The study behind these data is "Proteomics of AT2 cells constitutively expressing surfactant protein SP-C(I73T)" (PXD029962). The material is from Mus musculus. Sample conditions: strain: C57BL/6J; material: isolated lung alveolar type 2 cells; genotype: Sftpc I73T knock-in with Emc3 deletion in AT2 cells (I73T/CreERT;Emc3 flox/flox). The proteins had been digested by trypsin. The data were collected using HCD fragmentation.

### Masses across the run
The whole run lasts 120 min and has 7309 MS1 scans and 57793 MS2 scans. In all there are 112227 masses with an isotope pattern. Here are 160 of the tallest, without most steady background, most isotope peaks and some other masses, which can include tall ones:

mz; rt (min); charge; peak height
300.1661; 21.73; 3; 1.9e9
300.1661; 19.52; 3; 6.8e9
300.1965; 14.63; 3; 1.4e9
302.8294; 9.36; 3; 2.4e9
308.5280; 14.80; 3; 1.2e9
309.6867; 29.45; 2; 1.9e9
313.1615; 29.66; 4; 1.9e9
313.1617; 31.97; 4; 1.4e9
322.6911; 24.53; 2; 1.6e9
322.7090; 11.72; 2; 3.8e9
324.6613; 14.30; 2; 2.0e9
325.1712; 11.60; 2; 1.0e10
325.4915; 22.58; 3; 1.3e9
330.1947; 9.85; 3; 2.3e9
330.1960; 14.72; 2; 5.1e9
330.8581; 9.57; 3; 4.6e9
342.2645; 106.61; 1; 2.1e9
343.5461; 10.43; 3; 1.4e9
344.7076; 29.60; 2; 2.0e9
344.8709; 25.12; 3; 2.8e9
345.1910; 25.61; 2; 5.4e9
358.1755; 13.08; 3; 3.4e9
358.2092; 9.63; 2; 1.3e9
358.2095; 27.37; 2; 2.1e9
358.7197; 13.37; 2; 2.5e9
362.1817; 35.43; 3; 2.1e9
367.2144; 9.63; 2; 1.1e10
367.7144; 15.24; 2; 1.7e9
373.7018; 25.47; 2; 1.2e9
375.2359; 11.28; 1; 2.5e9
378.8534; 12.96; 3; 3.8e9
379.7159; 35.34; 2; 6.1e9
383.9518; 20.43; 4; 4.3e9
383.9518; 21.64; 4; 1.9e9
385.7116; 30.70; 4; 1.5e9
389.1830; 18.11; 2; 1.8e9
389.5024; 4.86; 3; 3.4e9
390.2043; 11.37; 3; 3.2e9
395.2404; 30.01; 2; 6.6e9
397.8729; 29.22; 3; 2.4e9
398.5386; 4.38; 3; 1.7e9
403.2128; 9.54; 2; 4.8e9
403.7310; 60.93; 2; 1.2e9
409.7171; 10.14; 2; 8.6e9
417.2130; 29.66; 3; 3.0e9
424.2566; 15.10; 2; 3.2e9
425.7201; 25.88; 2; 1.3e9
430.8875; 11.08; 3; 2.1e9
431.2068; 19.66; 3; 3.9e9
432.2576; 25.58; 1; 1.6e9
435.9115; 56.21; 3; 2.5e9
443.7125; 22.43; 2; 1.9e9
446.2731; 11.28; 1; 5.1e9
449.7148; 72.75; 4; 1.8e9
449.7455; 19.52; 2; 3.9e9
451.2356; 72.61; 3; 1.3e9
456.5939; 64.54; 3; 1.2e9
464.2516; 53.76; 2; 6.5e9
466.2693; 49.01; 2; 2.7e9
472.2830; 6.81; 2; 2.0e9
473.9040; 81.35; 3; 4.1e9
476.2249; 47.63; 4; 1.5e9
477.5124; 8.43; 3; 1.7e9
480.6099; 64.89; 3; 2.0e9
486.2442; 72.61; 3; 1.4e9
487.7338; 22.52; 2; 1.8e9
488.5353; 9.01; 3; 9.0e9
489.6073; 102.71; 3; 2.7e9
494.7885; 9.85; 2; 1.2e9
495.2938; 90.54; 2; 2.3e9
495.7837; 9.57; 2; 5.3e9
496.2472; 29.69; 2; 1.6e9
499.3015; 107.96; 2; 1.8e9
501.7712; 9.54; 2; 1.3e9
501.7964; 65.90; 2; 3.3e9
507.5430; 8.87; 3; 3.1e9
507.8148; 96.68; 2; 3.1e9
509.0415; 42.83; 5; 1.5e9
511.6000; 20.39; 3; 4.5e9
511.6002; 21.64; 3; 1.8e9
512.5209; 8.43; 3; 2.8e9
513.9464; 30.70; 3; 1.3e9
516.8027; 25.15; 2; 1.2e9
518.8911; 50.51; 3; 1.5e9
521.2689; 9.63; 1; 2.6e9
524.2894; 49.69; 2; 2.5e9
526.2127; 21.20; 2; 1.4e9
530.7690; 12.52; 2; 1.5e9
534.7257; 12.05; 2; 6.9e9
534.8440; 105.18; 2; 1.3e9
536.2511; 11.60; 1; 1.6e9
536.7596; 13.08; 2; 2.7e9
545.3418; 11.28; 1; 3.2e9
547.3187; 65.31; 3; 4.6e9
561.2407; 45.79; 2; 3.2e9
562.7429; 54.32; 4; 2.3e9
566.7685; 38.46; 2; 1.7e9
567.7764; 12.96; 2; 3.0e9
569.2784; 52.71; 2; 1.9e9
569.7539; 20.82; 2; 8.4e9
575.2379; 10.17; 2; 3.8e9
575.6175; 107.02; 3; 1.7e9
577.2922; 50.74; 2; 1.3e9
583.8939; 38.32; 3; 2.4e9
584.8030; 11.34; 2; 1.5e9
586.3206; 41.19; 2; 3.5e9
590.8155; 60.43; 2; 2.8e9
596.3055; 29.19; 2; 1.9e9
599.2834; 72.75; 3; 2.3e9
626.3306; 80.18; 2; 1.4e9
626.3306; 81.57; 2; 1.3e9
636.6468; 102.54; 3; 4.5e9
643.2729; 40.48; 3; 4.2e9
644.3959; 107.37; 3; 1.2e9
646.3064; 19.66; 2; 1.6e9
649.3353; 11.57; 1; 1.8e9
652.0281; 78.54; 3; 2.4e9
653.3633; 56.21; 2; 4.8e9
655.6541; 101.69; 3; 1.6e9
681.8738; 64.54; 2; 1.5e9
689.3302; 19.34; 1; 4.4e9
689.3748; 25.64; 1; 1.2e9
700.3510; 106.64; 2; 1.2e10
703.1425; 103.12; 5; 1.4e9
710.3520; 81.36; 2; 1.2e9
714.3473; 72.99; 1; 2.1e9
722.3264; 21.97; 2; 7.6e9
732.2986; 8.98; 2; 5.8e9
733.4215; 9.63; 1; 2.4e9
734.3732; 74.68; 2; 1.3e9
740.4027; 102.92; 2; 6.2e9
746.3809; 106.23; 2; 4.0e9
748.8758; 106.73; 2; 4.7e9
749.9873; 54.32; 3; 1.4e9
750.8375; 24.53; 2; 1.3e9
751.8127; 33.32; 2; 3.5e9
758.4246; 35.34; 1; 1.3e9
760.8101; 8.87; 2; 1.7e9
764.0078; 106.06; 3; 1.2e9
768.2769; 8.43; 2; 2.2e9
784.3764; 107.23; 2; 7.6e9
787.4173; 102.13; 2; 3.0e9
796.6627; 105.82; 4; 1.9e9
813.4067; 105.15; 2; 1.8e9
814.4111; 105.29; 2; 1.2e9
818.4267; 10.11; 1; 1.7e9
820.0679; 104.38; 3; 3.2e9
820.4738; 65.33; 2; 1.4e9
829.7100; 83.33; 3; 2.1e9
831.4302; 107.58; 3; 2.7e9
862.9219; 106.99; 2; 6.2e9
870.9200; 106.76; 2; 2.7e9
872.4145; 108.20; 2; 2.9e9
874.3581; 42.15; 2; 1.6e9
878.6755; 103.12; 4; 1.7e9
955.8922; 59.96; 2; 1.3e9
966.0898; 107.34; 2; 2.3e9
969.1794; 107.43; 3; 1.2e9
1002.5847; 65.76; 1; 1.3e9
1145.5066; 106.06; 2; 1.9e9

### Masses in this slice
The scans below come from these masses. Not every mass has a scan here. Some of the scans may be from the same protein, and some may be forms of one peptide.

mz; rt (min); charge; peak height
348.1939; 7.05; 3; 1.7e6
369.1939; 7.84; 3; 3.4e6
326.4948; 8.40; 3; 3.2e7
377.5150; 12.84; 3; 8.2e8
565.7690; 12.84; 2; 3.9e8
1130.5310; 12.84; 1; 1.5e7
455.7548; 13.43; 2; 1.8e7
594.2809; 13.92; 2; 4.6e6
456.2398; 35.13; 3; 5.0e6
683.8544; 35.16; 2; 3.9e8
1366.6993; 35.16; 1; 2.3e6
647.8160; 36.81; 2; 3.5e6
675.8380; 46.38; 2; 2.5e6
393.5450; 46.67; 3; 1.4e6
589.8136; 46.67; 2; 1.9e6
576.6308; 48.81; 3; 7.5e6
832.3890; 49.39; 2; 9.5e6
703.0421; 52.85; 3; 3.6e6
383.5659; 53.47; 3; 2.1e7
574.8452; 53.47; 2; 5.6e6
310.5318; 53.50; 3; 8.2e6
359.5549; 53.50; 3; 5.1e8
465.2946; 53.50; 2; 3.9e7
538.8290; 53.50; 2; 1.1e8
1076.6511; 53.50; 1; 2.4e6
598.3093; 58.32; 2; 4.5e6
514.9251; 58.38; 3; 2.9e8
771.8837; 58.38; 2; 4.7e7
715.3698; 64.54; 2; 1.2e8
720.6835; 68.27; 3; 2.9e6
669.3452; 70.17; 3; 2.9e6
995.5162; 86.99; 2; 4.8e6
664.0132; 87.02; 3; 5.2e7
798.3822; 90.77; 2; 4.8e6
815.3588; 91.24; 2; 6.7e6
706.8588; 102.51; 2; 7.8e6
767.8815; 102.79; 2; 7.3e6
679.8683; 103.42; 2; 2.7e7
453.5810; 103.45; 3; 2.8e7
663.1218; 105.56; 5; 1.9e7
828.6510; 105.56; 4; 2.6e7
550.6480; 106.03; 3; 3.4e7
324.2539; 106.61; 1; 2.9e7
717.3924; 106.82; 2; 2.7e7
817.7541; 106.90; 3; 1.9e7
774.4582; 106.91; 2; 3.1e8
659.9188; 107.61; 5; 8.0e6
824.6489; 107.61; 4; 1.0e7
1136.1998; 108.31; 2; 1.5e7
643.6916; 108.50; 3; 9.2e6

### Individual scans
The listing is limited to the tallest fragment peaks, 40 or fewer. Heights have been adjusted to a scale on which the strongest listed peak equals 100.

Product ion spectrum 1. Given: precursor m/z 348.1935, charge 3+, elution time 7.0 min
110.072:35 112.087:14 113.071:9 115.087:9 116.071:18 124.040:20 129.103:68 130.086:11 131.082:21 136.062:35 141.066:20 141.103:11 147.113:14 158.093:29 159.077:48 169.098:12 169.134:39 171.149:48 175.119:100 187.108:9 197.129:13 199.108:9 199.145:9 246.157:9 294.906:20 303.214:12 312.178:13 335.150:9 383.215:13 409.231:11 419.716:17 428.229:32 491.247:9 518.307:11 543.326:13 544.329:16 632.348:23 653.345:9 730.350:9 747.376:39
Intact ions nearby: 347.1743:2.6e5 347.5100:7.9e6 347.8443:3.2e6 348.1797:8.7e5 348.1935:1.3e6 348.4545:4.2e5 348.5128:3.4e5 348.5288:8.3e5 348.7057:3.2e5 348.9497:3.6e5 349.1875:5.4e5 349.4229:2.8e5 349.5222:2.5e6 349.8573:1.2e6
Peak assignments: y1 (175.119); y2 (303.214); y4 (518.307); y5 (632.348); y6 (747.376); b2 (197.129); y1-NH3 (158.093); y6-NH3 (730.350); a2 (169.134); R-NH3 immonium (112.087)
Likeliest peptide: PVVDNSQKR
Estimated probability: 99%

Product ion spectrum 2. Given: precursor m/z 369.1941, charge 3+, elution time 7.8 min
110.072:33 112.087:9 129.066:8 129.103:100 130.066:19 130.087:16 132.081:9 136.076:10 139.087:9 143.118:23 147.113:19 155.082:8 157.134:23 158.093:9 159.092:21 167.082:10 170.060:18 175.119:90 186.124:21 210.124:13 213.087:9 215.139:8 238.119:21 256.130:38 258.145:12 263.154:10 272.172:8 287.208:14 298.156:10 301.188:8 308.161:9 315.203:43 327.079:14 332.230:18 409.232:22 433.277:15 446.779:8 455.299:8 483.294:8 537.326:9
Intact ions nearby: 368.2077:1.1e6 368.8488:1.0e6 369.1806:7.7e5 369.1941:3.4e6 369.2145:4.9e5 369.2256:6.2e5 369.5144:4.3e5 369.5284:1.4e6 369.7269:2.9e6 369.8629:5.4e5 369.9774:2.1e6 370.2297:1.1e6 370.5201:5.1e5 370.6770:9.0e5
Peak assignments: y1 (147.113); y3 (332.230); y4 (433.277); b2++ (158.093); y1-H2O (129.103); y1-NH3 (130.087); y3-NH3 (315.203); b2-NH3 (298.156); W immonium (159.092)
Likeliest peptide: KWQDDTGKK
Estimated probability: 99%

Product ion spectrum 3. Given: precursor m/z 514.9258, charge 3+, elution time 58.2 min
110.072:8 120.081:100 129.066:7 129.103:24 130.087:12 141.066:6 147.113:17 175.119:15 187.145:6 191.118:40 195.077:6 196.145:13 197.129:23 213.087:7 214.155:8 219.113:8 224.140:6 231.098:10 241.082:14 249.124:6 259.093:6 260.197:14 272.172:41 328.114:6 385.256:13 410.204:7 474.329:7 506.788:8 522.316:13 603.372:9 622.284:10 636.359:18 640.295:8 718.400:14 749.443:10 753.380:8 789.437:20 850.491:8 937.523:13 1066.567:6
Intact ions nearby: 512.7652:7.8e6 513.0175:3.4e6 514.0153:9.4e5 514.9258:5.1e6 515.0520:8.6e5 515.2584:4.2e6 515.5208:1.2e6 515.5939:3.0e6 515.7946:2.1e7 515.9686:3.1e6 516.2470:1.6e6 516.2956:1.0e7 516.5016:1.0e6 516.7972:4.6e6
Peak assignments: y1 (175.119); y2 (272.172); y3 (385.256); y4 (522.316); y5 (636.359); y6 (749.443); y7 (850.491); y8 (937.523); y9 (1066.567); b2 (219.113); a2 (191.118); internal-EE-CO (231.098); internal-EE-H2O (241.082); internal-EE (259.093); H immonium (110.072); F immonium (120.081)
Likeliest peptide: AFEEESTLNHIPR
Estimated probability: 99%
Likely co-fragmented peptide: QLADETLLK (2+, m/z 515.80): y1 (147.113); y2 (260.197); y4 (474.329); y5 (603.372); y6 (718.400); y7 (789.437)

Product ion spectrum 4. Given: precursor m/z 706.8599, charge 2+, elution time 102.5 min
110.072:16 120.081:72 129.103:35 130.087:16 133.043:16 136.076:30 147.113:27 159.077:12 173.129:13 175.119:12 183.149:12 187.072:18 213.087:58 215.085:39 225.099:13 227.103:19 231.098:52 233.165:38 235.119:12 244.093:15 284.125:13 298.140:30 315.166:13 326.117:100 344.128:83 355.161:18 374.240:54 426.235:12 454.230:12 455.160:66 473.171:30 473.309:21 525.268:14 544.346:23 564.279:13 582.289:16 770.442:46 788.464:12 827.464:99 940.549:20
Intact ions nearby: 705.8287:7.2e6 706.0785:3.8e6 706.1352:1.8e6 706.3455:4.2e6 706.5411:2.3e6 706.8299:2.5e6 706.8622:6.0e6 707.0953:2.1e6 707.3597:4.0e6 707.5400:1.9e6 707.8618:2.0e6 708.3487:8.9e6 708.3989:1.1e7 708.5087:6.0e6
Peak assignments: y1 (147.113); y4 (374.240); y5 (473.309); y6 (544.346); y8 (770.442); y9 (827.464); y10 (940.549); b3 (344.128); b4 (473.171); y1-H2O (129.103); y1-NH3 (130.087); b3-H2O (326.117); b4-H2O (455.160); a2 (215.085); internal-TE-H2O (213.087); internal-PE (227.103); internal-TE (231.098); internal-GPE (284.125); internal-PEA (298.140); internal-GPEA (355.161); internal-PEAVG (454.230); internal-PEAVGA (525.268)
Likeliest peptide: C[+39.9949]VTELGPEAVGAVK
Estimated probability: 70%
Alternative assignments: other 30%

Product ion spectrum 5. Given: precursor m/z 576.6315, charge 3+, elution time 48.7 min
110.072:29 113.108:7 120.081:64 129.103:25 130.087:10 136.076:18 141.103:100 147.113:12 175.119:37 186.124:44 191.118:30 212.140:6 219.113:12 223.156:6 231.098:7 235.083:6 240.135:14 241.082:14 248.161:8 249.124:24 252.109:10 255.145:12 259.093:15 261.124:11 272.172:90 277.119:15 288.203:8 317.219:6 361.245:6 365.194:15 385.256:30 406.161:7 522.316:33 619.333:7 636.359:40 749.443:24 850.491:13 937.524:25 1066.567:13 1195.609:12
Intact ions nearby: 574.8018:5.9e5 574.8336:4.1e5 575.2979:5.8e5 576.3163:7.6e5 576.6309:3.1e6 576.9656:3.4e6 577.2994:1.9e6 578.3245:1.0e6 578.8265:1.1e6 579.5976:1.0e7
Compared with scan 3, this peptide measures about 185.12 Da heavier. The peaks in common include that scan's y2, y3, y4, y5, y6, y7, y8 and y9.
Peak assignments: y1 (175.119); y2 (272.172); y3 (385.256); y4 (522.316); y5 (636.359); y6 (749.443); y7 (850.491); y8 (937.524); y9 (1066.567); y10 (1195.609); b1 (186.124); y2-NH3 (255.145); y5-NH3 (619.333); b2-NH3 (240.135); internal-AF-CO (191.118); internal-AF (219.113); internal-EE-CO (231.098); internal-EE-H2O (241.082); internal-FE-CO (249.124); internal-NH (252.109); internal-EE (259.093); internal-FE (277.119); internal-LNH (365.194); internal-FEE (406.161); H immonium (110.072); F immonium (120.081)
Likeliest peptide: [+57.0215]-KAFEEESTLNHIPR
Estimated probability: 60%
Alternative assignments: K[+57.0215]AFEEESTLNHIPR 25%
Too few site-determining ions to place the modification firmly.

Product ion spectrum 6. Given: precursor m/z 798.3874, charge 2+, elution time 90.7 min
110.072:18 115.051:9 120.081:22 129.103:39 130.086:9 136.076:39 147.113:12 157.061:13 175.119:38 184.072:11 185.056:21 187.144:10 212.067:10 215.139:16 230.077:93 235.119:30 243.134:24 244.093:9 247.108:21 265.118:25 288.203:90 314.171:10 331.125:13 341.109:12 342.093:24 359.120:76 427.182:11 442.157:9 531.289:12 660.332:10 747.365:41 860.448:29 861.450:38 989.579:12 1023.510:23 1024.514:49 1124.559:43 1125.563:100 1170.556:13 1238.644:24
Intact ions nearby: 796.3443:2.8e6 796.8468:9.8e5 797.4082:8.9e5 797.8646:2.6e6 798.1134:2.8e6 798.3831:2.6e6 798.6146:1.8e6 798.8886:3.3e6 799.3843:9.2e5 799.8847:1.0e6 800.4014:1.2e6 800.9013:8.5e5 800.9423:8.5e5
Peak assignments: y1 (175.119); y2 (288.203); y4 (531.289); y5 (660.332); y6 (747.365); y7 (860.448); y8 (1023.510); y9 (1124.559); b2 (230.077); b3 (359.120); b2-H2O (212.067); b3-H2O (341.109); b3-NH3 (342.093); a3 (331.125); internal-IT-CO (187.144); internal-IT (215.139); internal-EI (243.134); internal-QD (244.093); internal-TY-H2O (247.108); internal-TY (265.118); Y immonium (136.076)
Likeliest peptide: NN[+0.9840]EITYLSEQDLR
Estimated probability: 80%
Alternative assignments: N[+0.9840]NEITYLSEQDLR 15%
Too few site-determining ions to place the modification firmly.

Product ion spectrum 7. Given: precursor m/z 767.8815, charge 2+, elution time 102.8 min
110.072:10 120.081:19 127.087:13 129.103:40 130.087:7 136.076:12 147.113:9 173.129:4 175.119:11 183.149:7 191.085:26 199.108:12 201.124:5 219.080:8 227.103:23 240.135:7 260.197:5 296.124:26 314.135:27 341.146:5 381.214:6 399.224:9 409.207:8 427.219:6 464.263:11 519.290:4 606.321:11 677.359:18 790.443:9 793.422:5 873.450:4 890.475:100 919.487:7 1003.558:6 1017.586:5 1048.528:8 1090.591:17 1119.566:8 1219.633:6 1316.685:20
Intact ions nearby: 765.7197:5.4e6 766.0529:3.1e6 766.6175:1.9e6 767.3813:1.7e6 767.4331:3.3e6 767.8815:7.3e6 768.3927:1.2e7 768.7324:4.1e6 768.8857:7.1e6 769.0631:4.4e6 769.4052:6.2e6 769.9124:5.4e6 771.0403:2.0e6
Peak assignments: y1 (175.119); y4 (464.263); y7 (793.422); y8 (890.475); y9 (1003.558); y10 (1090.591); y11 (1219.633); y12 (1316.685); b2 (219.080); y8-NH3 (873.450); a2 (191.085); internal-SI-CO (173.129); internal-PE-CO (199.108); internal-SI (201.124); internal-PE (227.103); internal-PES-H2O (296.124); internal-PES (314.135); internal-PESI (427.219); F immonium (120.081)
Likeliest peptide: M[+15.9949]APESIPSLEAFAR
Estimated probability: 99%

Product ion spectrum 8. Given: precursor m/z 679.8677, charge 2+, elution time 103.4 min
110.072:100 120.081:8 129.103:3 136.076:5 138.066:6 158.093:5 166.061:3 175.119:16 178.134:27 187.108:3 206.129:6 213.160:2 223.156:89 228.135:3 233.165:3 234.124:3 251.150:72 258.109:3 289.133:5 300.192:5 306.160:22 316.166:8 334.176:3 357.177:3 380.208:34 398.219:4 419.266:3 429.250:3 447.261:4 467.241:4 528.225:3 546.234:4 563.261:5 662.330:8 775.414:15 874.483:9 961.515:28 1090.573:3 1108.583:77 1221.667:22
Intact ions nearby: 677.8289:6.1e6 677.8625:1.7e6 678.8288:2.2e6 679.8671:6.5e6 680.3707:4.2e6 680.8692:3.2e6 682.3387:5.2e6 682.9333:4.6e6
Peak assignments: y1 (175.119); y2 (306.160); y4 (563.261); y5 (662.330); y6 (775.414); y7 (874.483); y8 (961.515); y9 (1108.583); y10 (1221.667); b2 (251.150); b3 (398.219); y1-NH3 (158.093); y2-NH3 (289.133); y4-NH3 (546.234); y9-H2O (1090.573); b3-H2O (380.208); b4-H2O (467.241); a2 (223.156); internal-SV (187.108); internal-VL (213.160); internal-VQ (228.135); internal-QE (258.109); internal-SVL (300.192); internal-FSV-H2O (316.166); internal-FSV (334.176); internal-VQE (357.177); internal-LFSV (447.261); H immonium (110.072); F immonium (120.081)
Likeliest peptide: HLFSVLVQEMR
Estimated probability: 99%

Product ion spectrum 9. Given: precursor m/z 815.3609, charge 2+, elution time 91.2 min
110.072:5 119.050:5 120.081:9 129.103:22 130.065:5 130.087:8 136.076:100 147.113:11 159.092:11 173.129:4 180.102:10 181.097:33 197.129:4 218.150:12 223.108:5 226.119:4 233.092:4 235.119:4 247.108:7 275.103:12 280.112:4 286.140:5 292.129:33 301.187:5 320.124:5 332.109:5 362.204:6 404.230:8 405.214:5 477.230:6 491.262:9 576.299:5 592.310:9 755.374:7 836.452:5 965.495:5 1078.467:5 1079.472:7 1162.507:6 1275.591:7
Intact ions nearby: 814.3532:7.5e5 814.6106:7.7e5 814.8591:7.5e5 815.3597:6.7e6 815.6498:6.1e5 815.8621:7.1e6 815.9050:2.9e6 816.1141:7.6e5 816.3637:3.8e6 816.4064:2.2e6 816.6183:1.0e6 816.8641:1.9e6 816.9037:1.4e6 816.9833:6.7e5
Peak assignments: y1 (147.113); y2 (218.150); y3 (404.230); y4 (491.262); y5 (592.310); y6 (755.374); y8 (1078.467); b2 (292.129); b3 (405.214); y1-H2O (129.103); y1-NH3 (130.087); b2-NH3 (275.103); Y immonium (136.076); W immonium (159.092)
Likeliest peptide: YQLM[+15.9949]C[+57.0215]YYTSWAK
Estimated probability: 99%

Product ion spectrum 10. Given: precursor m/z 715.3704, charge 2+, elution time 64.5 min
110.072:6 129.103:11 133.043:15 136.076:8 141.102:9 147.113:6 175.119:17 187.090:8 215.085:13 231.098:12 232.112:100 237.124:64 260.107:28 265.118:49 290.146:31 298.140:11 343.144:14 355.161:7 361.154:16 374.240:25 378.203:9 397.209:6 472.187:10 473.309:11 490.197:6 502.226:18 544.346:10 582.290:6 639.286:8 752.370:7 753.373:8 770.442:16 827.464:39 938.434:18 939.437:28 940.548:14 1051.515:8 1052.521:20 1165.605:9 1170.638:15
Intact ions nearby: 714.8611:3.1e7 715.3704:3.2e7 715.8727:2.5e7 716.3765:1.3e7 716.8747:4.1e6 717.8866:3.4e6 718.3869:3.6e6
Peak assignments: y1 (147.113); y4 (374.240); y5 (473.309); y6 (544.346); y8 (770.442); y9 (827.464); y10 (940.548); y12 (1170.638); b2 (260.107); b3 (361.154); b4 (490.197); y1-H2O (129.103); b3-H2O (343.144); b4-H2O (472.187); a1 (133.043); a2 (232.112); internal-TE (231.098); internal-PEA (298.140); internal-GPEA (355.161); internal-ELGP (397.209)
Likeliest peptide: C[+57.0215]VTELGPEAVGAVK
Estimated probability: 99%

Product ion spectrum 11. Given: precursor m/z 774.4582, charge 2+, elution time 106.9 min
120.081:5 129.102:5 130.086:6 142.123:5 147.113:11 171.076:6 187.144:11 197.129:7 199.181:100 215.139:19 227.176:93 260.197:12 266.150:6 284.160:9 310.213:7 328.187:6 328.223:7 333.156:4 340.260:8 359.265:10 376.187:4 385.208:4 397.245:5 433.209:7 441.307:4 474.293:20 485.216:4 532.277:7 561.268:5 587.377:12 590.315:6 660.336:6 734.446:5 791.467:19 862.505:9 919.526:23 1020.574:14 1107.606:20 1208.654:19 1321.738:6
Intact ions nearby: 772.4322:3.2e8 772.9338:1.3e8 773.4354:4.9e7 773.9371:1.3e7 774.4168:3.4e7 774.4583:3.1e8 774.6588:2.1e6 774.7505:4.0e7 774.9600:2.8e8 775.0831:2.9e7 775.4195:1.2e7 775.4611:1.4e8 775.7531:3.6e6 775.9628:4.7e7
Peak assignments: y1 (147.113); y2 (260.197); y3 (359.265); y4 (474.293); y5 (587.377); y6 (734.446); y7 (791.467); y8 (862.505); y9 (919.526); y10 (1020.574); y11 (1107.606); y12 (1208.654); y13 (1321.738); b2 (227.176); b3 (340.260); b4 (441.307); y1-H2O (129.102); y1-NH3 (130.086); a2 (199.181); internal-LT-CO (187.144); internal-LT-H2O (197.129); internal-LT (215.139); internal-LLT-H2O (310.213); internal-IDV (328.187); internal-LLT (328.223); internal-GAGF (333.156); internal-FID (376.187); internal-GFID (433.209); F immonium (120.081)
Likeliest peptide: LLLTSTGAGFIDVIK
Estimated probability: 99%

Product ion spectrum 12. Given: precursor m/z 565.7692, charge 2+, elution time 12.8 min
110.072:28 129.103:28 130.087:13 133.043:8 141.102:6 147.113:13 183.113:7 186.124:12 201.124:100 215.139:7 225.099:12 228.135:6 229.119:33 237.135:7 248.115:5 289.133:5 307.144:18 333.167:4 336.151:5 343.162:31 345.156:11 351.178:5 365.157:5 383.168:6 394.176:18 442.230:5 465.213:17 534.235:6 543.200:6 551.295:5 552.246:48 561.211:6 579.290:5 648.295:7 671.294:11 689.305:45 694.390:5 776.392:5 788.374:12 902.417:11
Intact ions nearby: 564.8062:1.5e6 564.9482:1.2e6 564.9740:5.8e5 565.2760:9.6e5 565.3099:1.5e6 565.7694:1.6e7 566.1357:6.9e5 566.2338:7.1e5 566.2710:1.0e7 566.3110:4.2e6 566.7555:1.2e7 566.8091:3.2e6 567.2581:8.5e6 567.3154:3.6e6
Peak assignments: y1 (147.113); y2 (307.144); y3 (394.176); y4 (465.213); y5 (552.246); y6 (689.305); y6++ (345.156); y7 (788.374); y8 (902.417); b2 (229.119); b3 (343.162); b4 (442.230); b5 (579.290); y1-H2O (129.103); y1-NH3 (130.087); y2-H2O (289.133); y5-H2O (534.235); y6-H2O (671.294); y6-H2O++ (336.151); a2 (201.124); a5 (551.295); internal-HS (225.099); internal-LN (228.135); internal-VH (237.135); internal-NVH (351.178); internal-HSAS (383.168); H immonium (110.072); C(cam) immonium (133.043)
Likeliest peptide: DLNVHSASC[+57.0215]K
Estimated probability: 99%

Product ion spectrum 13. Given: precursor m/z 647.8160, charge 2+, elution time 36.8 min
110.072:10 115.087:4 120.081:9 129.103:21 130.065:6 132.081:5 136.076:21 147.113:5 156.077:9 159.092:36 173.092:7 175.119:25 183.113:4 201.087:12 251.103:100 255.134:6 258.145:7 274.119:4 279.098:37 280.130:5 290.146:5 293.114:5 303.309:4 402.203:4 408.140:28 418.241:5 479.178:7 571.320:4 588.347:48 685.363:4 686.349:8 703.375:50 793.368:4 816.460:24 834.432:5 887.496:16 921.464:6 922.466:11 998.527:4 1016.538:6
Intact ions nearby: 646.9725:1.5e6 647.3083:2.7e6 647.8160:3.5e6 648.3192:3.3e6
Peak assignments: y1 (175.119); y2 (290.146); y3 (418.241); y5 (588.347); y6 (703.375); y7 (816.460); y8 (887.496); y9 (1016.538); b2 (279.098); b3 (408.140); b4 (479.178); y5-NH3 (571.320); y6-H2O (685.363); y6-NH3 (686.349); y9-H2O (998.527); a2 (251.103); internal-EA-CO (173.092); internal-EA (201.087); internal-YE (293.114); Y immonium (136.076)
Likeliest peptide: DYEALN[+0.9840]GLKDR
Estimated probability: 99%

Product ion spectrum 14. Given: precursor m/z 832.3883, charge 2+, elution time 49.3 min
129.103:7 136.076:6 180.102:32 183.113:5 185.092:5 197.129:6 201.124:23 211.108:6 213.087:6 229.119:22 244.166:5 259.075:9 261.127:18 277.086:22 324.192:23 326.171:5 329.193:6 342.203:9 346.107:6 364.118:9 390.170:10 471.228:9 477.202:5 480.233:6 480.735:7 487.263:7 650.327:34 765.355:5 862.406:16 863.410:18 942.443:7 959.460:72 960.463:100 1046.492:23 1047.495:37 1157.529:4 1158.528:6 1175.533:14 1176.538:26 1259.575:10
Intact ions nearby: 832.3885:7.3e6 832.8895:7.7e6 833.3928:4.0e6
Peak assignments: y3 (329.193); y5 (487.263); y6 (650.327); y7 (765.355); y8 (862.406); y9 (959.460); y9++ (480.233); y10 (1046.492); y11 (1175.533); b2 (229.119); b3 (342.203); y11-H2O (1157.529); b2-H2O (211.108); b3-H2O (324.192); b4-H2O (471.228); a2 (201.124); internal-SP (185.092); internal-PD (213.087); internal-M[+15.9949]E-H2O (259.075); internal-LM[+15.9949] (261.127); internal-M[+15.9949]E (277.086); internal-M[+15.9949]ES-H2O (346.107); internal-M[+15.9949]ES (364.118); internal-LM[+15.9949]E (390.170); internal-LM[+15.9949]ES (477.202); Y immonium (136.076); y11-H2O iso1 (1158.528)
Likeliest peptide: EVLM[+15.9949]ESPPDYSAGPR
Estimated probability: 99%

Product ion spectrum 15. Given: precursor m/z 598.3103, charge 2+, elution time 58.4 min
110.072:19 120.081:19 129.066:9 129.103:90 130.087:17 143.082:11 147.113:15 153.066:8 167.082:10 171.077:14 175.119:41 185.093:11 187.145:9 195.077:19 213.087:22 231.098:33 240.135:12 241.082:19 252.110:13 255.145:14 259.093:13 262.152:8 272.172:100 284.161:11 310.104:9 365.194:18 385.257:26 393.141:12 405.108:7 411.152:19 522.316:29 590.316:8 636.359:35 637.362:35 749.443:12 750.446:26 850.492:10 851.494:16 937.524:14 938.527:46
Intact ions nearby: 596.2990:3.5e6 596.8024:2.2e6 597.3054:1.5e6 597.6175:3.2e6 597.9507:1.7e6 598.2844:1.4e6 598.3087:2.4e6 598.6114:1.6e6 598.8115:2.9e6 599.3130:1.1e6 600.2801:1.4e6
Relative to scan 3, this peptide measures about 347.15 Da lighter. The peaks in common include that scan's y1, y2, y3, y4, y5, y6, y7 and y8.
Peak assignments: y1 (175.119); y2 (272.172); y3 (385.257); y4 (522.316); y5 (636.359); y6 (749.443); y7 (850.492); y8 (937.524); b2 (259.093); y2-NH3 (255.145); b2-H2O (241.082); a2 (231.098); internal-NH (252.110); internal-LNH (365.194); H immonium (110.072)
Likeliest peptide: EESTLNHIPR
Estimated probability: 99%

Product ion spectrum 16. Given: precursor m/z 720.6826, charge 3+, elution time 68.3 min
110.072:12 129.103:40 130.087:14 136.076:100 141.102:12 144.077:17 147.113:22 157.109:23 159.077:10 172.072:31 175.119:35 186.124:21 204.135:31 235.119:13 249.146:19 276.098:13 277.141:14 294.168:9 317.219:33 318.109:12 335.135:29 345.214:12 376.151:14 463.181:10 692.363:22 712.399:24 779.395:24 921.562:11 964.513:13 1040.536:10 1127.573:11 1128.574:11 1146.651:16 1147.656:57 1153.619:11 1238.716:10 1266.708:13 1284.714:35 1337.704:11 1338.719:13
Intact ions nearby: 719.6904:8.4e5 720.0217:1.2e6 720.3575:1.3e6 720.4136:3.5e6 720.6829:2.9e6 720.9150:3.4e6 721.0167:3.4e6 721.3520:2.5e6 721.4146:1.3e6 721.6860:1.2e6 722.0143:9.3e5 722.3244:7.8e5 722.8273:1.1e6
Peak assignments: y1 (147.113); y2 (204.135); y3 (317.219); y6 (692.363); y7 (779.395); y8 (964.513); y9 (1127.573); y11 (1337.704); b2 (172.072); b3 (335.135); y1-H2O (129.103); y1-NH3 (130.087); y2-H2O (186.124); b3-NH3 (318.109); a2 (144.077); internal-TG (159.077); internal-PYD (376.151); internal-SPYD (463.181); Y immonium (136.076); y9 iso1 (1128.574); y11 iso1 (1338.719)
Likeliest peptide: NGYTGENSPLYK[+57.0215]SPYDIGK
Estimated probability: 90%

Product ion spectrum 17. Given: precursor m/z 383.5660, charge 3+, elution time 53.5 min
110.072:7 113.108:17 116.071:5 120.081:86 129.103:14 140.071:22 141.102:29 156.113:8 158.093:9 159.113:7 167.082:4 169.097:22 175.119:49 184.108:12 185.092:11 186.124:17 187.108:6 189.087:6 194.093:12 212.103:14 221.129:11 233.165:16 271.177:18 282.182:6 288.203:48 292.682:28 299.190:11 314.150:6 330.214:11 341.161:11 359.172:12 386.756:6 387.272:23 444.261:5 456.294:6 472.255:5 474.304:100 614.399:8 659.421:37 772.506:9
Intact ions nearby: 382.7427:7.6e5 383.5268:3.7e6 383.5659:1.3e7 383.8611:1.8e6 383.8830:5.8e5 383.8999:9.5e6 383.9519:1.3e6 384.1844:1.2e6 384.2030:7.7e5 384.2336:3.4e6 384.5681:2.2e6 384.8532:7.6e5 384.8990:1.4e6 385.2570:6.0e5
Peak assignments: y1 (175.119); y2 (288.203); y3 (387.272); y4 (474.304); y5 (659.421); y5++ (330.214); y6 (772.506); y6++ (386.756); y1-NH3 (158.093); y2-NH3 (271.177); y4-H2O (456.294); b2-H2O (212.103); b3-H2O (359.172); b4-H2O (472.255); internal-SV-CO (159.113); internal-SV-H2O (169.097); internal-SV (187.108); F immonium (120.081)
Likeliest peptide: QTFIK[+57.0215]SVIR
Estimated probability: 90%

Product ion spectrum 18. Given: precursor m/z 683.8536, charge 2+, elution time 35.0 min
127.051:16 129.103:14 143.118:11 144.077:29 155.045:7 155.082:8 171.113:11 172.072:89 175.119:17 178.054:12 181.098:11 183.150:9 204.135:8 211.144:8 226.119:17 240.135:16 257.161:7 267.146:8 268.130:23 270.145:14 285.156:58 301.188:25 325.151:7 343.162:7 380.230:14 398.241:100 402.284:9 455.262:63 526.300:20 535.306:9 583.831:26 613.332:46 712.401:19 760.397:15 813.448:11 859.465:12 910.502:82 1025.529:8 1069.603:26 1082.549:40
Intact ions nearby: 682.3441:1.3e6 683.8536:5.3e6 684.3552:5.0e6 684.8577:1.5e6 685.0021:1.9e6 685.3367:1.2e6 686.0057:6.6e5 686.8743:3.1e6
Peak assignments: y2 (204.135); y3 (301.188); y4 (398.241); y5 (455.262); y6 (526.300); y7 (613.332); y8 (712.401); y9 (813.448); y10 (910.502); y11 (1025.529); y12 (1082.549); b2 (172.072); b3 (285.156); y1-H2O (129.103); y4-H2O (380.230); b2-NH3 (155.045); b3-H2O (267.146); b3-NH3 (268.130); b4-NH3 (325.151); a2 (144.077); a3 (257.161); internal-GI-CO (143.118); internal-GP (155.082); internal-GI (171.113); internal-AGP (226.119); internal-GIGD (343.162)
Likeliest peptide: NGIGDPTVSAGPPGK
Estimated probability: 99%

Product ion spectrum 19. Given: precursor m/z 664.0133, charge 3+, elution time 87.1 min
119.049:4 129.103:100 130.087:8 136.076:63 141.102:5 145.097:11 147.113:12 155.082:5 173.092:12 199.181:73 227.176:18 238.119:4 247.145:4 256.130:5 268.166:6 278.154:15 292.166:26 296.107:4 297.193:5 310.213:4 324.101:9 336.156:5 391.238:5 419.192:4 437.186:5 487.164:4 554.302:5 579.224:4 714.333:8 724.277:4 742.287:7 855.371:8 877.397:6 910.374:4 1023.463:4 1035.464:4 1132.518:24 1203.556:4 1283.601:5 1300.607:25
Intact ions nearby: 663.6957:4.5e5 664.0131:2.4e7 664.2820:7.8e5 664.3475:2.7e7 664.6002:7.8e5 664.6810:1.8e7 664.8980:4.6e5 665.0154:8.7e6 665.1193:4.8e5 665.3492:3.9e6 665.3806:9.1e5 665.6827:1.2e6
Peak assignments: y1 (147.113); y2 (278.154); y3 (391.238); y4 (554.302); y5 (714.333); y6 (877.397); y8 (1035.464); y9 (1132.518); y10 (1203.556); y11 (1300.607); b2 (227.176); y1-H2O (129.103); y1-NH3 (130.087); b3-H2O (310.213); a2 (199.181); internal-TA-CO (145.097); internal-PG (155.082); internal-TA (173.092); internal-PGT-H2O (238.119); internal-PGT (256.130); internal-YK (292.166); internal-YC[+57.0215]-CO (296.107); internal-KPA (297.193); internal-YC[+57.0215] (324.101); internal-TAY (336.156); internal-PGTY (419.192); internal-C[+57.0215]YI (437.186); internal-YC[+57.0215]Y (487.164); internal-PGTYC[+57.0215] (579.224); internal-PGTYC[+57.0215]Y (742.287); Y immonium (136.076)
Likeliest peptide: LLTAYKPAPGTYC[+57.0215]YIMK
Estimated probability: 99%

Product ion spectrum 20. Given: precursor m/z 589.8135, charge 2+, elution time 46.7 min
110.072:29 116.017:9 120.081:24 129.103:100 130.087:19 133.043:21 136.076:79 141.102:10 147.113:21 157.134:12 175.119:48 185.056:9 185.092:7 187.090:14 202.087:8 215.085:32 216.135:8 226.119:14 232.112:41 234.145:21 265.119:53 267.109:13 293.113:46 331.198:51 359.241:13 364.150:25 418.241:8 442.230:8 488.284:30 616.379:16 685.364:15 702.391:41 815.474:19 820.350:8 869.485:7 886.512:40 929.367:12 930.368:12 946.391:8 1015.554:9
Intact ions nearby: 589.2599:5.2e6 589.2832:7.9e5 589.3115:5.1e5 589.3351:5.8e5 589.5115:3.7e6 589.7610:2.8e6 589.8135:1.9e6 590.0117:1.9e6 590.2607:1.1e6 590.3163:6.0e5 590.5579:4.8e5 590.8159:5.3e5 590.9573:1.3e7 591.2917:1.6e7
Peak assignments: y1 (175.119); y3 (418.241); y6 (702.391); y7 (815.474); y8 (886.512); y9 (1015.554); b2 (293.113); b3 (364.150); y6-NH3 (685.364); y8-NH3 (869.485); a2 (265.119); Y immonium (136.076)
Likeliest peptide: YEALNGLKDR
Estimated probability: 99%

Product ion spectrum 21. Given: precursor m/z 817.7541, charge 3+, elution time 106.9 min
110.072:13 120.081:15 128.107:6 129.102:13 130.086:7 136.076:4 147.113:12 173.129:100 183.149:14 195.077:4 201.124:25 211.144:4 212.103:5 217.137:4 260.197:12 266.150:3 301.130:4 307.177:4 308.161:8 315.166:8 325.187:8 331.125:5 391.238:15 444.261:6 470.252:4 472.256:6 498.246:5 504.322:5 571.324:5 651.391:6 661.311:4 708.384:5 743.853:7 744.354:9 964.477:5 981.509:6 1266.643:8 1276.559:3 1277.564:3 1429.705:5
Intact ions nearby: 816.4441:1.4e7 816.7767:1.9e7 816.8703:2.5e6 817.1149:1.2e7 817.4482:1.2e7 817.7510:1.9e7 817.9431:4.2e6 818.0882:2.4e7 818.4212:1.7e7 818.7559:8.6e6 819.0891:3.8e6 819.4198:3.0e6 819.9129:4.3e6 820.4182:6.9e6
Peak assignments: y1 (147.113); y2 (260.197); y3 (391.238); y4 (504.322); y5 (651.391); y8 (981.509); y11 (1266.643); y12 (1429.705); b2 (201.124); b3 (315.166); y1-H2O (129.102); y1-NH3 (130.086); y8-NH3 (964.477); a2 (173.129); internal-PL-CO (183.149); internal-PL (211.144); internal-NP (212.103); internal-HY (301.130); internal-INP (325.187); internal-TND (331.125); internal-PLGGF (472.256); internal-PLGGFV (571.324); H immonium (110.072); F immonium (120.081); Y immonium (136.076)
Likeliest peptide: SINPLGGFVHYGEVTNDFIMLK
Estimated probability: 90%

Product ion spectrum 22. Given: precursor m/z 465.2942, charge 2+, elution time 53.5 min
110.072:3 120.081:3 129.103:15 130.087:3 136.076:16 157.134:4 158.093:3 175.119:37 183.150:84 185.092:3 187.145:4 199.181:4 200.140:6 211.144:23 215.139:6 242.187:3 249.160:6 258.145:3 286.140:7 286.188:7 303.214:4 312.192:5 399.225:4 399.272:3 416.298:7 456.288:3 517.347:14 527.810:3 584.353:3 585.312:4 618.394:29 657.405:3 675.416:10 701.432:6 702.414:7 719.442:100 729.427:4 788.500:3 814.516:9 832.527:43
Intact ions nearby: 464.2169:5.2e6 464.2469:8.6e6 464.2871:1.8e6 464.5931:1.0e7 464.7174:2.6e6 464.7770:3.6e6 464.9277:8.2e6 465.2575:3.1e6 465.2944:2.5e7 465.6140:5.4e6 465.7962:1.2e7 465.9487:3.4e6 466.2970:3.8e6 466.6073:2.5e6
Peak assignments: y1 (175.119); y2 (303.214); y3 (416.298); y4 (517.347); y5 (618.394); y6 (719.442); y7 (832.527); b2 (211.144); b3 (312.192); y1-NH3 (158.093); y2-NH3 (286.188); y3-NH3 (399.272); y6-H2O (701.432); y6-NH3 (702.414); y7-H2O (814.516); a2 (183.150); prec-H2O++ (456.288); internal-LT-CO (187.145); internal-LT (215.139); internal-LK (242.187)
Likeliest peptide: PLTTTLKR
Estimated probability: 98%

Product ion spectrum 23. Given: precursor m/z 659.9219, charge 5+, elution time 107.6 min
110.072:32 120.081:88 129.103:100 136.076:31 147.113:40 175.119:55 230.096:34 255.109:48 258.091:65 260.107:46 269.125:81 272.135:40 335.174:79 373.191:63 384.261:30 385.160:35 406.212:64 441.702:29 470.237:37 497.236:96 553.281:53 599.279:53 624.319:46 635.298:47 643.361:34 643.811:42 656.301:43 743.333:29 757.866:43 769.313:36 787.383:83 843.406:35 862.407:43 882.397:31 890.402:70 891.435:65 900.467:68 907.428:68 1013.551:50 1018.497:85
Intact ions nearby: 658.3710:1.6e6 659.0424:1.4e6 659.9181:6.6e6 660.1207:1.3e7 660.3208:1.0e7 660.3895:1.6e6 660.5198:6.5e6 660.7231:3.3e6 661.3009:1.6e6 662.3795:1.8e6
Peak assignments: y1 (147.113); y3 (335.174); y4 (406.212); y5 (553.281); y6 (624.319); y7 (787.383); y8 (900.467); y9 (1013.551); y15++ (891.435); b2 (272.135); b4 (470.237); b5 (599.279); b6 (656.301); b7 (743.333); b8 (890.402); b9 (1018.497); b12++ (643.811); b14++ (757.866); y1-H2O (129.103); b2-NH3 (255.109); b12-NH3++ (635.298); a8 (862.407); internal-PC[+57.0215]-CO (230.096); internal-PC[+57.0215] (258.091); internal-AGM (260.107); internal-PGN (269.125); internal-PGNID (497.236); internal-PC[+57.0215]LC[+57.0215]TH (769.313); H immonium (110.072); F immonium (120.081); Y immonium (136.076)
Likeliest peptide: DRPTEGSFKPGNIDPC[+57.0215]LC[+57.0215]THLIYAFAGMK
Estimated probability: 99%

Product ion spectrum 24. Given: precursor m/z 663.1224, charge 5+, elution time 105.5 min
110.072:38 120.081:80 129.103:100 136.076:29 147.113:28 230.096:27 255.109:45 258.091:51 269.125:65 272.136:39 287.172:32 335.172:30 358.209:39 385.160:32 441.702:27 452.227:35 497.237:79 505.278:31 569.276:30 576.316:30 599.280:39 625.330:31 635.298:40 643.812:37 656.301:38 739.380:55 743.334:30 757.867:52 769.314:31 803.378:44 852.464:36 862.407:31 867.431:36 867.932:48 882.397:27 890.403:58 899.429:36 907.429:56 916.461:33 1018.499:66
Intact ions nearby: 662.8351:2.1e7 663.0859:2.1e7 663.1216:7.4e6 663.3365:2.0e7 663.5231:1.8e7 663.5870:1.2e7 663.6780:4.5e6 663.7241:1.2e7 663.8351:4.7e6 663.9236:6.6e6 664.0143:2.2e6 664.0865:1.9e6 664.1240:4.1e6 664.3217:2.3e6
Compared with scan 23, the neutral mass is about 16.00 Da heavier. Recurring here: scan 23's b5, b6, b7, b8, b9, b12++, b14++ and y1. Moved by the same mass, divided by the ion's charge: scan 23's y5 to 569.276, y7 to 803.378, y8 to 916.461, y15++ to 899.429.
Peak assignments: y1 (147.113); y5 (569.276); y7 (803.378); y8 (916.461); y15++ (899.429); b2 (272.136); b5 (599.280); b6 (656.301); b7 (743.334); b8 (890.403); b9 (1018.499); b12++ (643.812); b14++ (757.867); y1-H2O (129.103); y3-CH4SO (287.172); y4-CH4SO (358.209); y5-CH4SO (505.278); y6-CH4SO (576.316); y7-CH4SO (739.380); y8-CH4SO (852.464); y11-H2O++ (625.330); y15-CH4SO++ (867.431); b2-NH3 (255.109); b4-H2O (452.227); b12-NH3++ (635.298); a8 (862.407); internal-PC[+57.0215]-CO (230.096); internal-PC[+57.0215] (258.091); internal-PGN (269.125); internal-PGNID (497.237); internal-PC[+57.0215]LC[+57.0215]TH (769.314); H immonium (110.072); F immonium (120.081); Y immonium (136.076); y15-CH4SO++ iso1 (867.932)
Likeliest peptide: DRPTEGSFKPGNIDPC[+57.0215]LC[+57.0215]THLIYAFAGM[+15.9949]K
Estimated probability: 90%

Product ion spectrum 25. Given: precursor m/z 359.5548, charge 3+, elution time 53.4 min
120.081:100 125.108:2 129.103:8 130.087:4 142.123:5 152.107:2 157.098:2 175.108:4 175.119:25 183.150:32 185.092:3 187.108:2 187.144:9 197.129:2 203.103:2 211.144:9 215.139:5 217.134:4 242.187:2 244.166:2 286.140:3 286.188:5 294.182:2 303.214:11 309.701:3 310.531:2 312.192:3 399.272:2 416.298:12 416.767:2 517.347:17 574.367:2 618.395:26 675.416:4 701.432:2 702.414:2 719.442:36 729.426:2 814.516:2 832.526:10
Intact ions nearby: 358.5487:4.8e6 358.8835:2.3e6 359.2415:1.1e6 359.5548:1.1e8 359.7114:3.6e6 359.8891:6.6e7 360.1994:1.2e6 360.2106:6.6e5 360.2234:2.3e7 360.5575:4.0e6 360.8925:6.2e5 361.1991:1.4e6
Relative to scan 22, this peptide measures about 147.07 Da heavier. The two peak together, so the shorter may have broken off the longer in the ion source. Recurring here: scan 22's y1, y2, y3, y4, y5, y6 and y7.
Peak assignments: y1 (175.119); y2 (303.214); y3 (416.298); y4 (517.347); y5 (618.395); y5++ (309.701); y6 (719.442); y7 (832.526); y7++ (416.767); y8+++ (310.531); y2-NH3 (286.188); y3-NH3 (399.272); y6-H2O (701.432); y6-NH3 (702.414); y7-H2O (814.516); a2 (217.134); internal-TT-CO (175.108); internal-PL-CO (183.150); internal-TT-H2O (185.092); internal-LT-CO (187.144); internal-LT-H2O (197.129); internal-TT (203.103); internal-PL (211.144); internal-LT (215.139); internal-LK (242.187); internal-PLT-H2O (294.182); internal-PLT (312.192); F immonium (120.081)
Likeliest peptide: FPLTTTLKR
Estimated probability: 99%

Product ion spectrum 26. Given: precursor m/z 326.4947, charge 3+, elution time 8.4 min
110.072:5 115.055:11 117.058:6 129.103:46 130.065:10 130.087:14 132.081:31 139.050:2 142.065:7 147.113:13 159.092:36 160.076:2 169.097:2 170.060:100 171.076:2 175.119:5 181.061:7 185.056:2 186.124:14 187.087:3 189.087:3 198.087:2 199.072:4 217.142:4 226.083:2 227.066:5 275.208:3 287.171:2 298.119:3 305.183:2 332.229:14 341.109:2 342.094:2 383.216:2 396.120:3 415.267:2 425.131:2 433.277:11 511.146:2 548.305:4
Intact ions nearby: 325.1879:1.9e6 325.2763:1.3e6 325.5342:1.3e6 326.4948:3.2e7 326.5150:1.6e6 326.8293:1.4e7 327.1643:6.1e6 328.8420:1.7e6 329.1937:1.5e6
Against scan 2, the neutral mass is about 128.10 Da lighter. Recurring here: scan 2's y1, y3 and y4.
Peak assignments: y1 (147.113); y2 (275.208); y3 (332.229); y4 (433.277); y4++ (217.142); y5 (548.305); y1-H2O (129.103); y1-NH3 (130.087); y4-H2O (415.267); b2-NH3 (298.119); internal-TGK (287.171); W immonium (159.092)
Likeliest peptide: WQDDTGKK
Estimated probability: 99%

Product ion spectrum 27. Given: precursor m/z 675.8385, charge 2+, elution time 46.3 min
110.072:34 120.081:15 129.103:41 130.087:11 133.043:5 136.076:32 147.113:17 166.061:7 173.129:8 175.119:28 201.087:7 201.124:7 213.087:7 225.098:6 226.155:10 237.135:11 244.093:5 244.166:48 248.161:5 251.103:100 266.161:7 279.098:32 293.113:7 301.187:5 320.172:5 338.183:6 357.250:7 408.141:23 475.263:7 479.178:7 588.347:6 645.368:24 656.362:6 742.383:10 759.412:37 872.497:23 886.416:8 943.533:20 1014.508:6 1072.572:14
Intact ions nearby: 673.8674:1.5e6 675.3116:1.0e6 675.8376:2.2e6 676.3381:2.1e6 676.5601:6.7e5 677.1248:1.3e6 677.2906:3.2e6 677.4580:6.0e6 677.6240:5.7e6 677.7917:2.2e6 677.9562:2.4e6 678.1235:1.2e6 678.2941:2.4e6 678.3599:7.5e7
Relative to scan 13, this peptide measures about 56.04 Da heavier. The peaks in common include scan 13's b2, b3, b4 and y1. Shifted by that mass: scan 13's y6 to 759.412, y7 to 872.497, y8 to 943.533, y9 to 1072.572.
Peak assignments: y1 (175.119); y3 (475.263); y4 (588.347); y5 (645.368); y6 (759.412); y7 (872.497); y8 (943.533); y9 (1072.572); b2 (279.098); b3 (408.141); b4 (479.178); y6-NH3 (742.383); a2 (251.103); internal-EA (201.087); internal-YE (293.113); Y immonium (136.076)
Likeliest peptide: DYEALNGLK[+57.0215]DR
Estimated probability: 70%
Alternative assignments: other 30%

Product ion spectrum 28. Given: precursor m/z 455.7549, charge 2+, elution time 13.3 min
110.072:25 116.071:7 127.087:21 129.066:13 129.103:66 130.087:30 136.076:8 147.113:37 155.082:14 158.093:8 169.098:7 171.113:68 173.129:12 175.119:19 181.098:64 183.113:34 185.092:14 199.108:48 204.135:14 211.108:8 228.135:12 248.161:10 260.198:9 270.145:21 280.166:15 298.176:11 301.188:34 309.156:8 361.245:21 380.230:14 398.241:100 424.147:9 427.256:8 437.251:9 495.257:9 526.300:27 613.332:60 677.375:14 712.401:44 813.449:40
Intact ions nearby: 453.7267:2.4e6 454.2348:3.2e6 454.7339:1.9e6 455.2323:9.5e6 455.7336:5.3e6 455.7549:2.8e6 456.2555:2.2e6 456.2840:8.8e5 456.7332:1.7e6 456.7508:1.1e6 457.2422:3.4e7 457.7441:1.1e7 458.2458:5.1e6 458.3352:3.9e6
Relative to scan 18, this peptide measures about 456.20 Da lighter. Recurring here: that scan's y2, y3, y4, y6, y7, y8 and y9.
Peak assignments: y1 (147.113); y2 (204.135); y3 (301.188); y4 (398.241); y5++ (228.135); y6 (526.300); y7 (613.332); y8 (712.401); y9 (813.449); b2 (199.108); b3 (298.176); y1-H2O (129.103); y1-NH3 (130.087); y4-H2O (380.230); b2-H2O (181.098); b3-H2O (280.166); b6-H2O (495.257); a2 (171.113); internal-GP-CO (127.087); internal-AG (129.066); internal-GP (155.082); internal-GPPG (309.156)
Likeliest peptide: PTVSAGPPGK
Estimated probability: 99%

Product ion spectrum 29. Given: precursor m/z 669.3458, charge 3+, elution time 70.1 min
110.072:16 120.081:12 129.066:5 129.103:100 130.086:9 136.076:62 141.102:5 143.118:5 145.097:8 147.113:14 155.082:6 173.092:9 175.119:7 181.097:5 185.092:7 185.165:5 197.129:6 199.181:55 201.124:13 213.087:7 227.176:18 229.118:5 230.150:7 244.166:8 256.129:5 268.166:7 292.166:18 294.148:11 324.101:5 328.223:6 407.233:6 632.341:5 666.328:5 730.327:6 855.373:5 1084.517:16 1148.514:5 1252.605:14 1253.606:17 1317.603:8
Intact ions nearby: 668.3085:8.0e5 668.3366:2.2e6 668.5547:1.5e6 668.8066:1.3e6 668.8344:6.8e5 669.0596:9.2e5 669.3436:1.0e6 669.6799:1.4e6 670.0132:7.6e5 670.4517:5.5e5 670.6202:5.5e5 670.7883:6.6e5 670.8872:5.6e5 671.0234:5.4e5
Compared with scan 19, the neutral mass is about 16.00 Da heavier. Recurring here: scan 19's b2 and y1. Moved by the same mass: scan 19's y2 to 294.148, y3 to 407.233, y5 to 730.327, y9 to 1148.514.
Peak assignments: y1 (147.113); y2 (294.148); y3 (407.233); y5 (730.327); y9 (1148.514); b2 (227.176); b3 (328.223); y1-H2O (129.103); y1-NH3 (130.086); y2-CH4SO (230.150); y5-CH4SO (666.328); y9-CH4SO (1084.517); y11-CH4SO (1252.605); a2 (199.181); internal-PGT (256.129); Y immonium (136.076); y11-CH4SO iso1 (1253.606)
Likeliest peptide: LLTAYKPAPGTYC[+57.0215]YIM[+15.9949]K
Estimated probability: 90%

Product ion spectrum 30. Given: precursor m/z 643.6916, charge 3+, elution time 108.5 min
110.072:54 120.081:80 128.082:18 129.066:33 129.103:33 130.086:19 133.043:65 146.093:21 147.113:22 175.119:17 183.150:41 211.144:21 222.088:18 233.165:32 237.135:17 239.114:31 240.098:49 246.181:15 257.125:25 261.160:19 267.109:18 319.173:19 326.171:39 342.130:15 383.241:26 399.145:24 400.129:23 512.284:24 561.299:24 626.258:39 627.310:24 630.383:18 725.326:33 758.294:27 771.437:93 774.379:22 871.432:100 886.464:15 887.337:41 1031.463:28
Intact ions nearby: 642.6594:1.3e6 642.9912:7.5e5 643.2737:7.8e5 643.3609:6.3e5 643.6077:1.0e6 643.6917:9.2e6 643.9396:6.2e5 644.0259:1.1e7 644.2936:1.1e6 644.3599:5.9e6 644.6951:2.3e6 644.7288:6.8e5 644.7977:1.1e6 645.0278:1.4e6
Peak assignments: y1 (175.119); y3 (319.173); y5 (561.299); y7 (771.437); y8 (886.464); b2 (261.160); a2 (233.165); internal-PLD (326.171); F immonium (120.081)
Likeliest peptide: FILASMGIPLDPLIEGSR
Estimated probability: 90%

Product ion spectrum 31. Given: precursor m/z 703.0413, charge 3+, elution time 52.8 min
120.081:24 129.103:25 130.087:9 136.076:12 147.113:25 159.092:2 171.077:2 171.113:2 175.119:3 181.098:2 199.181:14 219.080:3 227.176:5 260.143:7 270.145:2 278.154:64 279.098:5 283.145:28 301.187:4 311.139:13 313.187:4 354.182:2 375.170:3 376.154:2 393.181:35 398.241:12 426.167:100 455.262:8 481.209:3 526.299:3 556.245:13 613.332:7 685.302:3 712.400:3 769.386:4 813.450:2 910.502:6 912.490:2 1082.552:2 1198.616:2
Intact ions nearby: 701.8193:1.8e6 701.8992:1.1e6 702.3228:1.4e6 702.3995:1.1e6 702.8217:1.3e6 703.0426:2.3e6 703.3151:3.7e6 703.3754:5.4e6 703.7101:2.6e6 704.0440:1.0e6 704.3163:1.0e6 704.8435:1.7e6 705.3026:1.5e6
Against scan 18, the neutral mass is about 740.41 Da heavier. The peaks in common include scan 18's y4, y5, y6, y7, y8, y9, y10 and y12.
Peak assignments: y1 (147.113); y3 (301.187); y4 (398.241); y5 (455.262); y6 (526.299); y7 (613.332); y8 (712.400); y9 (813.450); y10 (910.502); y12 (1082.552); b2 (227.176); y1-H2O (129.103); y1-NH3 (130.087); a2 (199.181); internal-PSK (313.187)
Likeliest peptide: ILSDPSKNGIGDPTVSAGPPGK
Estimated probability: 99%

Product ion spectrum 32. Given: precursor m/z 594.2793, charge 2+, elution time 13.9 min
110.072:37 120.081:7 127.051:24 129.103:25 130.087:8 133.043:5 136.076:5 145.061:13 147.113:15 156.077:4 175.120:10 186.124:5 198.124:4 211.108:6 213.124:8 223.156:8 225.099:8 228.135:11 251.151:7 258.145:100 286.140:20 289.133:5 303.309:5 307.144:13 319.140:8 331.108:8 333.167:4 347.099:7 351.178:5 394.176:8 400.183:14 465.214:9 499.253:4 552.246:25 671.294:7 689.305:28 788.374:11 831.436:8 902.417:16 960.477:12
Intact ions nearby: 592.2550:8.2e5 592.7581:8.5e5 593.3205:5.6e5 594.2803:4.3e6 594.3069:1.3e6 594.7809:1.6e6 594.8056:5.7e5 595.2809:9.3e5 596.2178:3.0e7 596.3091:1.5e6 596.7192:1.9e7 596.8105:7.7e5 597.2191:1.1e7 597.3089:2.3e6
Compared with scan 12, the neutral mass is about 57.02 Da heavier. The peaks in common include that scan's y1, y2, y3, y4, y5, y6, y7 and y8. Shifted by that mass: that scan's b2 to 286.140, b3 to 400.183, b4 to 499.253.
Peak assignments: y1 (147.113); y2 (307.144); y3 (394.176); y4 (465.214); y5 (552.246); y6 (689.305); y7 (788.374); y8 (902.417); b2 (286.140); b3 (400.183); b4 (499.253); y1-H2O (129.103); y1-NH3 (130.087); y2-H2O (289.133); y6-H2O (671.294); a1 (145.061); a2 (258.145); internal-HS (225.099); internal-LN (228.135); internal-NVH (351.178); H immonium (110.072); C(cam) immonium (133.043)
Likeliest peptide: [+57.0215]-DLNVHSASC[+57.0215]K
Estimated probability: 70%
Alternative assignments: other 30%

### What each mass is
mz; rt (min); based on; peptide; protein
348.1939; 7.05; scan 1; PVVDNSQKR; Acot7
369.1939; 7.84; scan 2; KWQDDTGKK; Rpl3
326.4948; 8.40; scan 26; WQDDTGKK; Rpl3
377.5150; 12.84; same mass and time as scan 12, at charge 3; DLNVHSASC[+57.0215]K; Chil4
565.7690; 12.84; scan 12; DLNVHSASC[+57.0215]K; Chil4
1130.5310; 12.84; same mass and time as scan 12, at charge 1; DLNVHSASC[+57.0215]K; Chil4
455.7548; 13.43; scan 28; PTVSAGPPGK; Chil4
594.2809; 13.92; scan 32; [+57.0215]-DLNVHSASC[+57.0215]K (uncertain); Chil4, if the peptide is right
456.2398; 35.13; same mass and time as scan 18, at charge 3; NGIGDPTVSAGPPGK; Chil4
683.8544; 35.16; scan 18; NGIGDPTVSAGPPGK; Chil4
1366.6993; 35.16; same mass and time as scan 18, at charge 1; NGIGDPTVSAGPPGK; Chil4
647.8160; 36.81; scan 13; DYEALN[+0.9840]GLKDR; Chil4
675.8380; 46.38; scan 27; DYEALNGLK[+57.0215]DR (uncertain); Chil4, if the peptide is right
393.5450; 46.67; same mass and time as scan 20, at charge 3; YEALNGLKDR; Chil4
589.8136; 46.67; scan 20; YEALNGLKDR; Chil4
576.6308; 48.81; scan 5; [+57.0215]-KAFEEESTLNHIPR (site uncertain); Chil4
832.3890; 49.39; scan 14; EVLM[+15.9949]ESPPDYSAGPR; Sftpc
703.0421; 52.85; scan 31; ILSDPSKNGIGDPTVSAGPPGK; Chil4
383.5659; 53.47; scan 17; QTFIK[+57.0215]SVIR; Chil4
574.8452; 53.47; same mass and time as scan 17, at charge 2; QTFIK[+57.0215]SVIR; Chil4
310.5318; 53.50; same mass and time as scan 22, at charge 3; PLTTTLKR; Chil4 (or a close relative)
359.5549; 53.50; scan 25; FPLTTTLKR; Chil4
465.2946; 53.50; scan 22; PLTTTLKR; Chil4 (or a close relative)
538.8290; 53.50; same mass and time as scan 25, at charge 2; FPLTTTLKR; Chil4
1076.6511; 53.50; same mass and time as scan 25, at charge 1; FPLTTTLKR; Chil4
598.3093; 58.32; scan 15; EESTLNHIPR; Chil4
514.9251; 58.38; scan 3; AFEEESTLNHIPR; Chil4
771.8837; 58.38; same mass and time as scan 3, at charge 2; AFEEESTLNHIPR; Chil4
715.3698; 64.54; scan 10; C[+57.0215]VTELGPEAVGAVK; Scgb3a1
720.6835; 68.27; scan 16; NGYTGENSPLYK[+57.0215]SPYDIGK; Chil4
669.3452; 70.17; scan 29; LLTAYKPAPGTYC[+57.0215]YIM[+15.9949]K; Sftpc
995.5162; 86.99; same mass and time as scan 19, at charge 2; LLTAYKPAPGTYC[+57.0215]YIMK; Sftpc
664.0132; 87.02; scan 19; LLTAYKPAPGTYC[+57.0215]YIMK; Sftpc
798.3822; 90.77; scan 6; NN[+0.9840]EITYLSEQDLR (site uncertain); Chil4
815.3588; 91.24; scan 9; YQLM[+15.9949]C[+57.0215]YYTSWAK; Chil4 (or a close relative)
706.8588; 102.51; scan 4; C[+39.9949]VTELGPEAVGAVK (uncertain); Scgb3a1, if the peptide is right
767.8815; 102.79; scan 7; M[+15.9949]APESIPSLEAFAR; Sftpc
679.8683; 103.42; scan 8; HLFSVLVQEMR; Chil4
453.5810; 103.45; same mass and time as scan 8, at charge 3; HLFSVLVQEMR; Chil4
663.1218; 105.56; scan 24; DRPTEGSFKPGNIDPC[+57.0215]LC[+57.0215]THLIYAFAGM[+15.9949]K; Chil4
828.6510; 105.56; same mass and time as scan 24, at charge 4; DRPTEGSFKPGNIDPC[+57.0215]LC[+57.0215]THLIYAFAGM[+15.9949]K; Chil4
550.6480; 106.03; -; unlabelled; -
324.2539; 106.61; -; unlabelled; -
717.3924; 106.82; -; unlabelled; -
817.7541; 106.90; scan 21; SINPLGGFVHYGEVTNDFIMLK; Rpl3
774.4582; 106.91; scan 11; LLLTSTGAGFIDVIK; Chil4
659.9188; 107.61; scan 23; DRPTEGSFKPGNIDPC[+57.0215]LC[+57.0215]THLIYAFAGMK; Chil4
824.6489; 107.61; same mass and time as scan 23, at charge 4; DRPTEGSFKPGNIDPC[+57.0215]LC[+57.0215]THLIYAFAGMK; Chil4
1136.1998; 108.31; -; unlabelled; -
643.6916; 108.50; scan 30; FILASMGIPLDPLIEGSR; Scgb3a1

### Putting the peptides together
- Scans 2, 21 and 26: 3 peptides of Large ribosomal subunit protein uL3 (Rpl3, P27659). These scans cover residues 136-144 and 313-334 of its 403 residues.
- Scans 3, 5, 6, 8, 9, 11, 12, 13, 15, 16, 17, 18, 20, 22, 23, 24, 25, 28 and 31: 18 peptides of Chitinase-like protein 4 (Chil4, Q91Z98). These scans cover residues 22-86, 117-125, 153-192, 219-237, 272-293 and 377-395 of its 402 residues. 2 of the peptides could also come from a close relative. Scans 27 and 32 may belong here too.
- Scans 7, 14, 19 and 29: 3 peptides of Surfactant protein C (Sftpc, P21841). These scans cover residues 7-21 and 109-139 of its 193 residues.
- Scans 10 and 30: 2 peptides of Secretoglobin family 3A member 1 (Scgb3a1, Q920D7). These scans cover residues 62-79 and 81-94 of its 104 residues. Scan 4 may belong here too.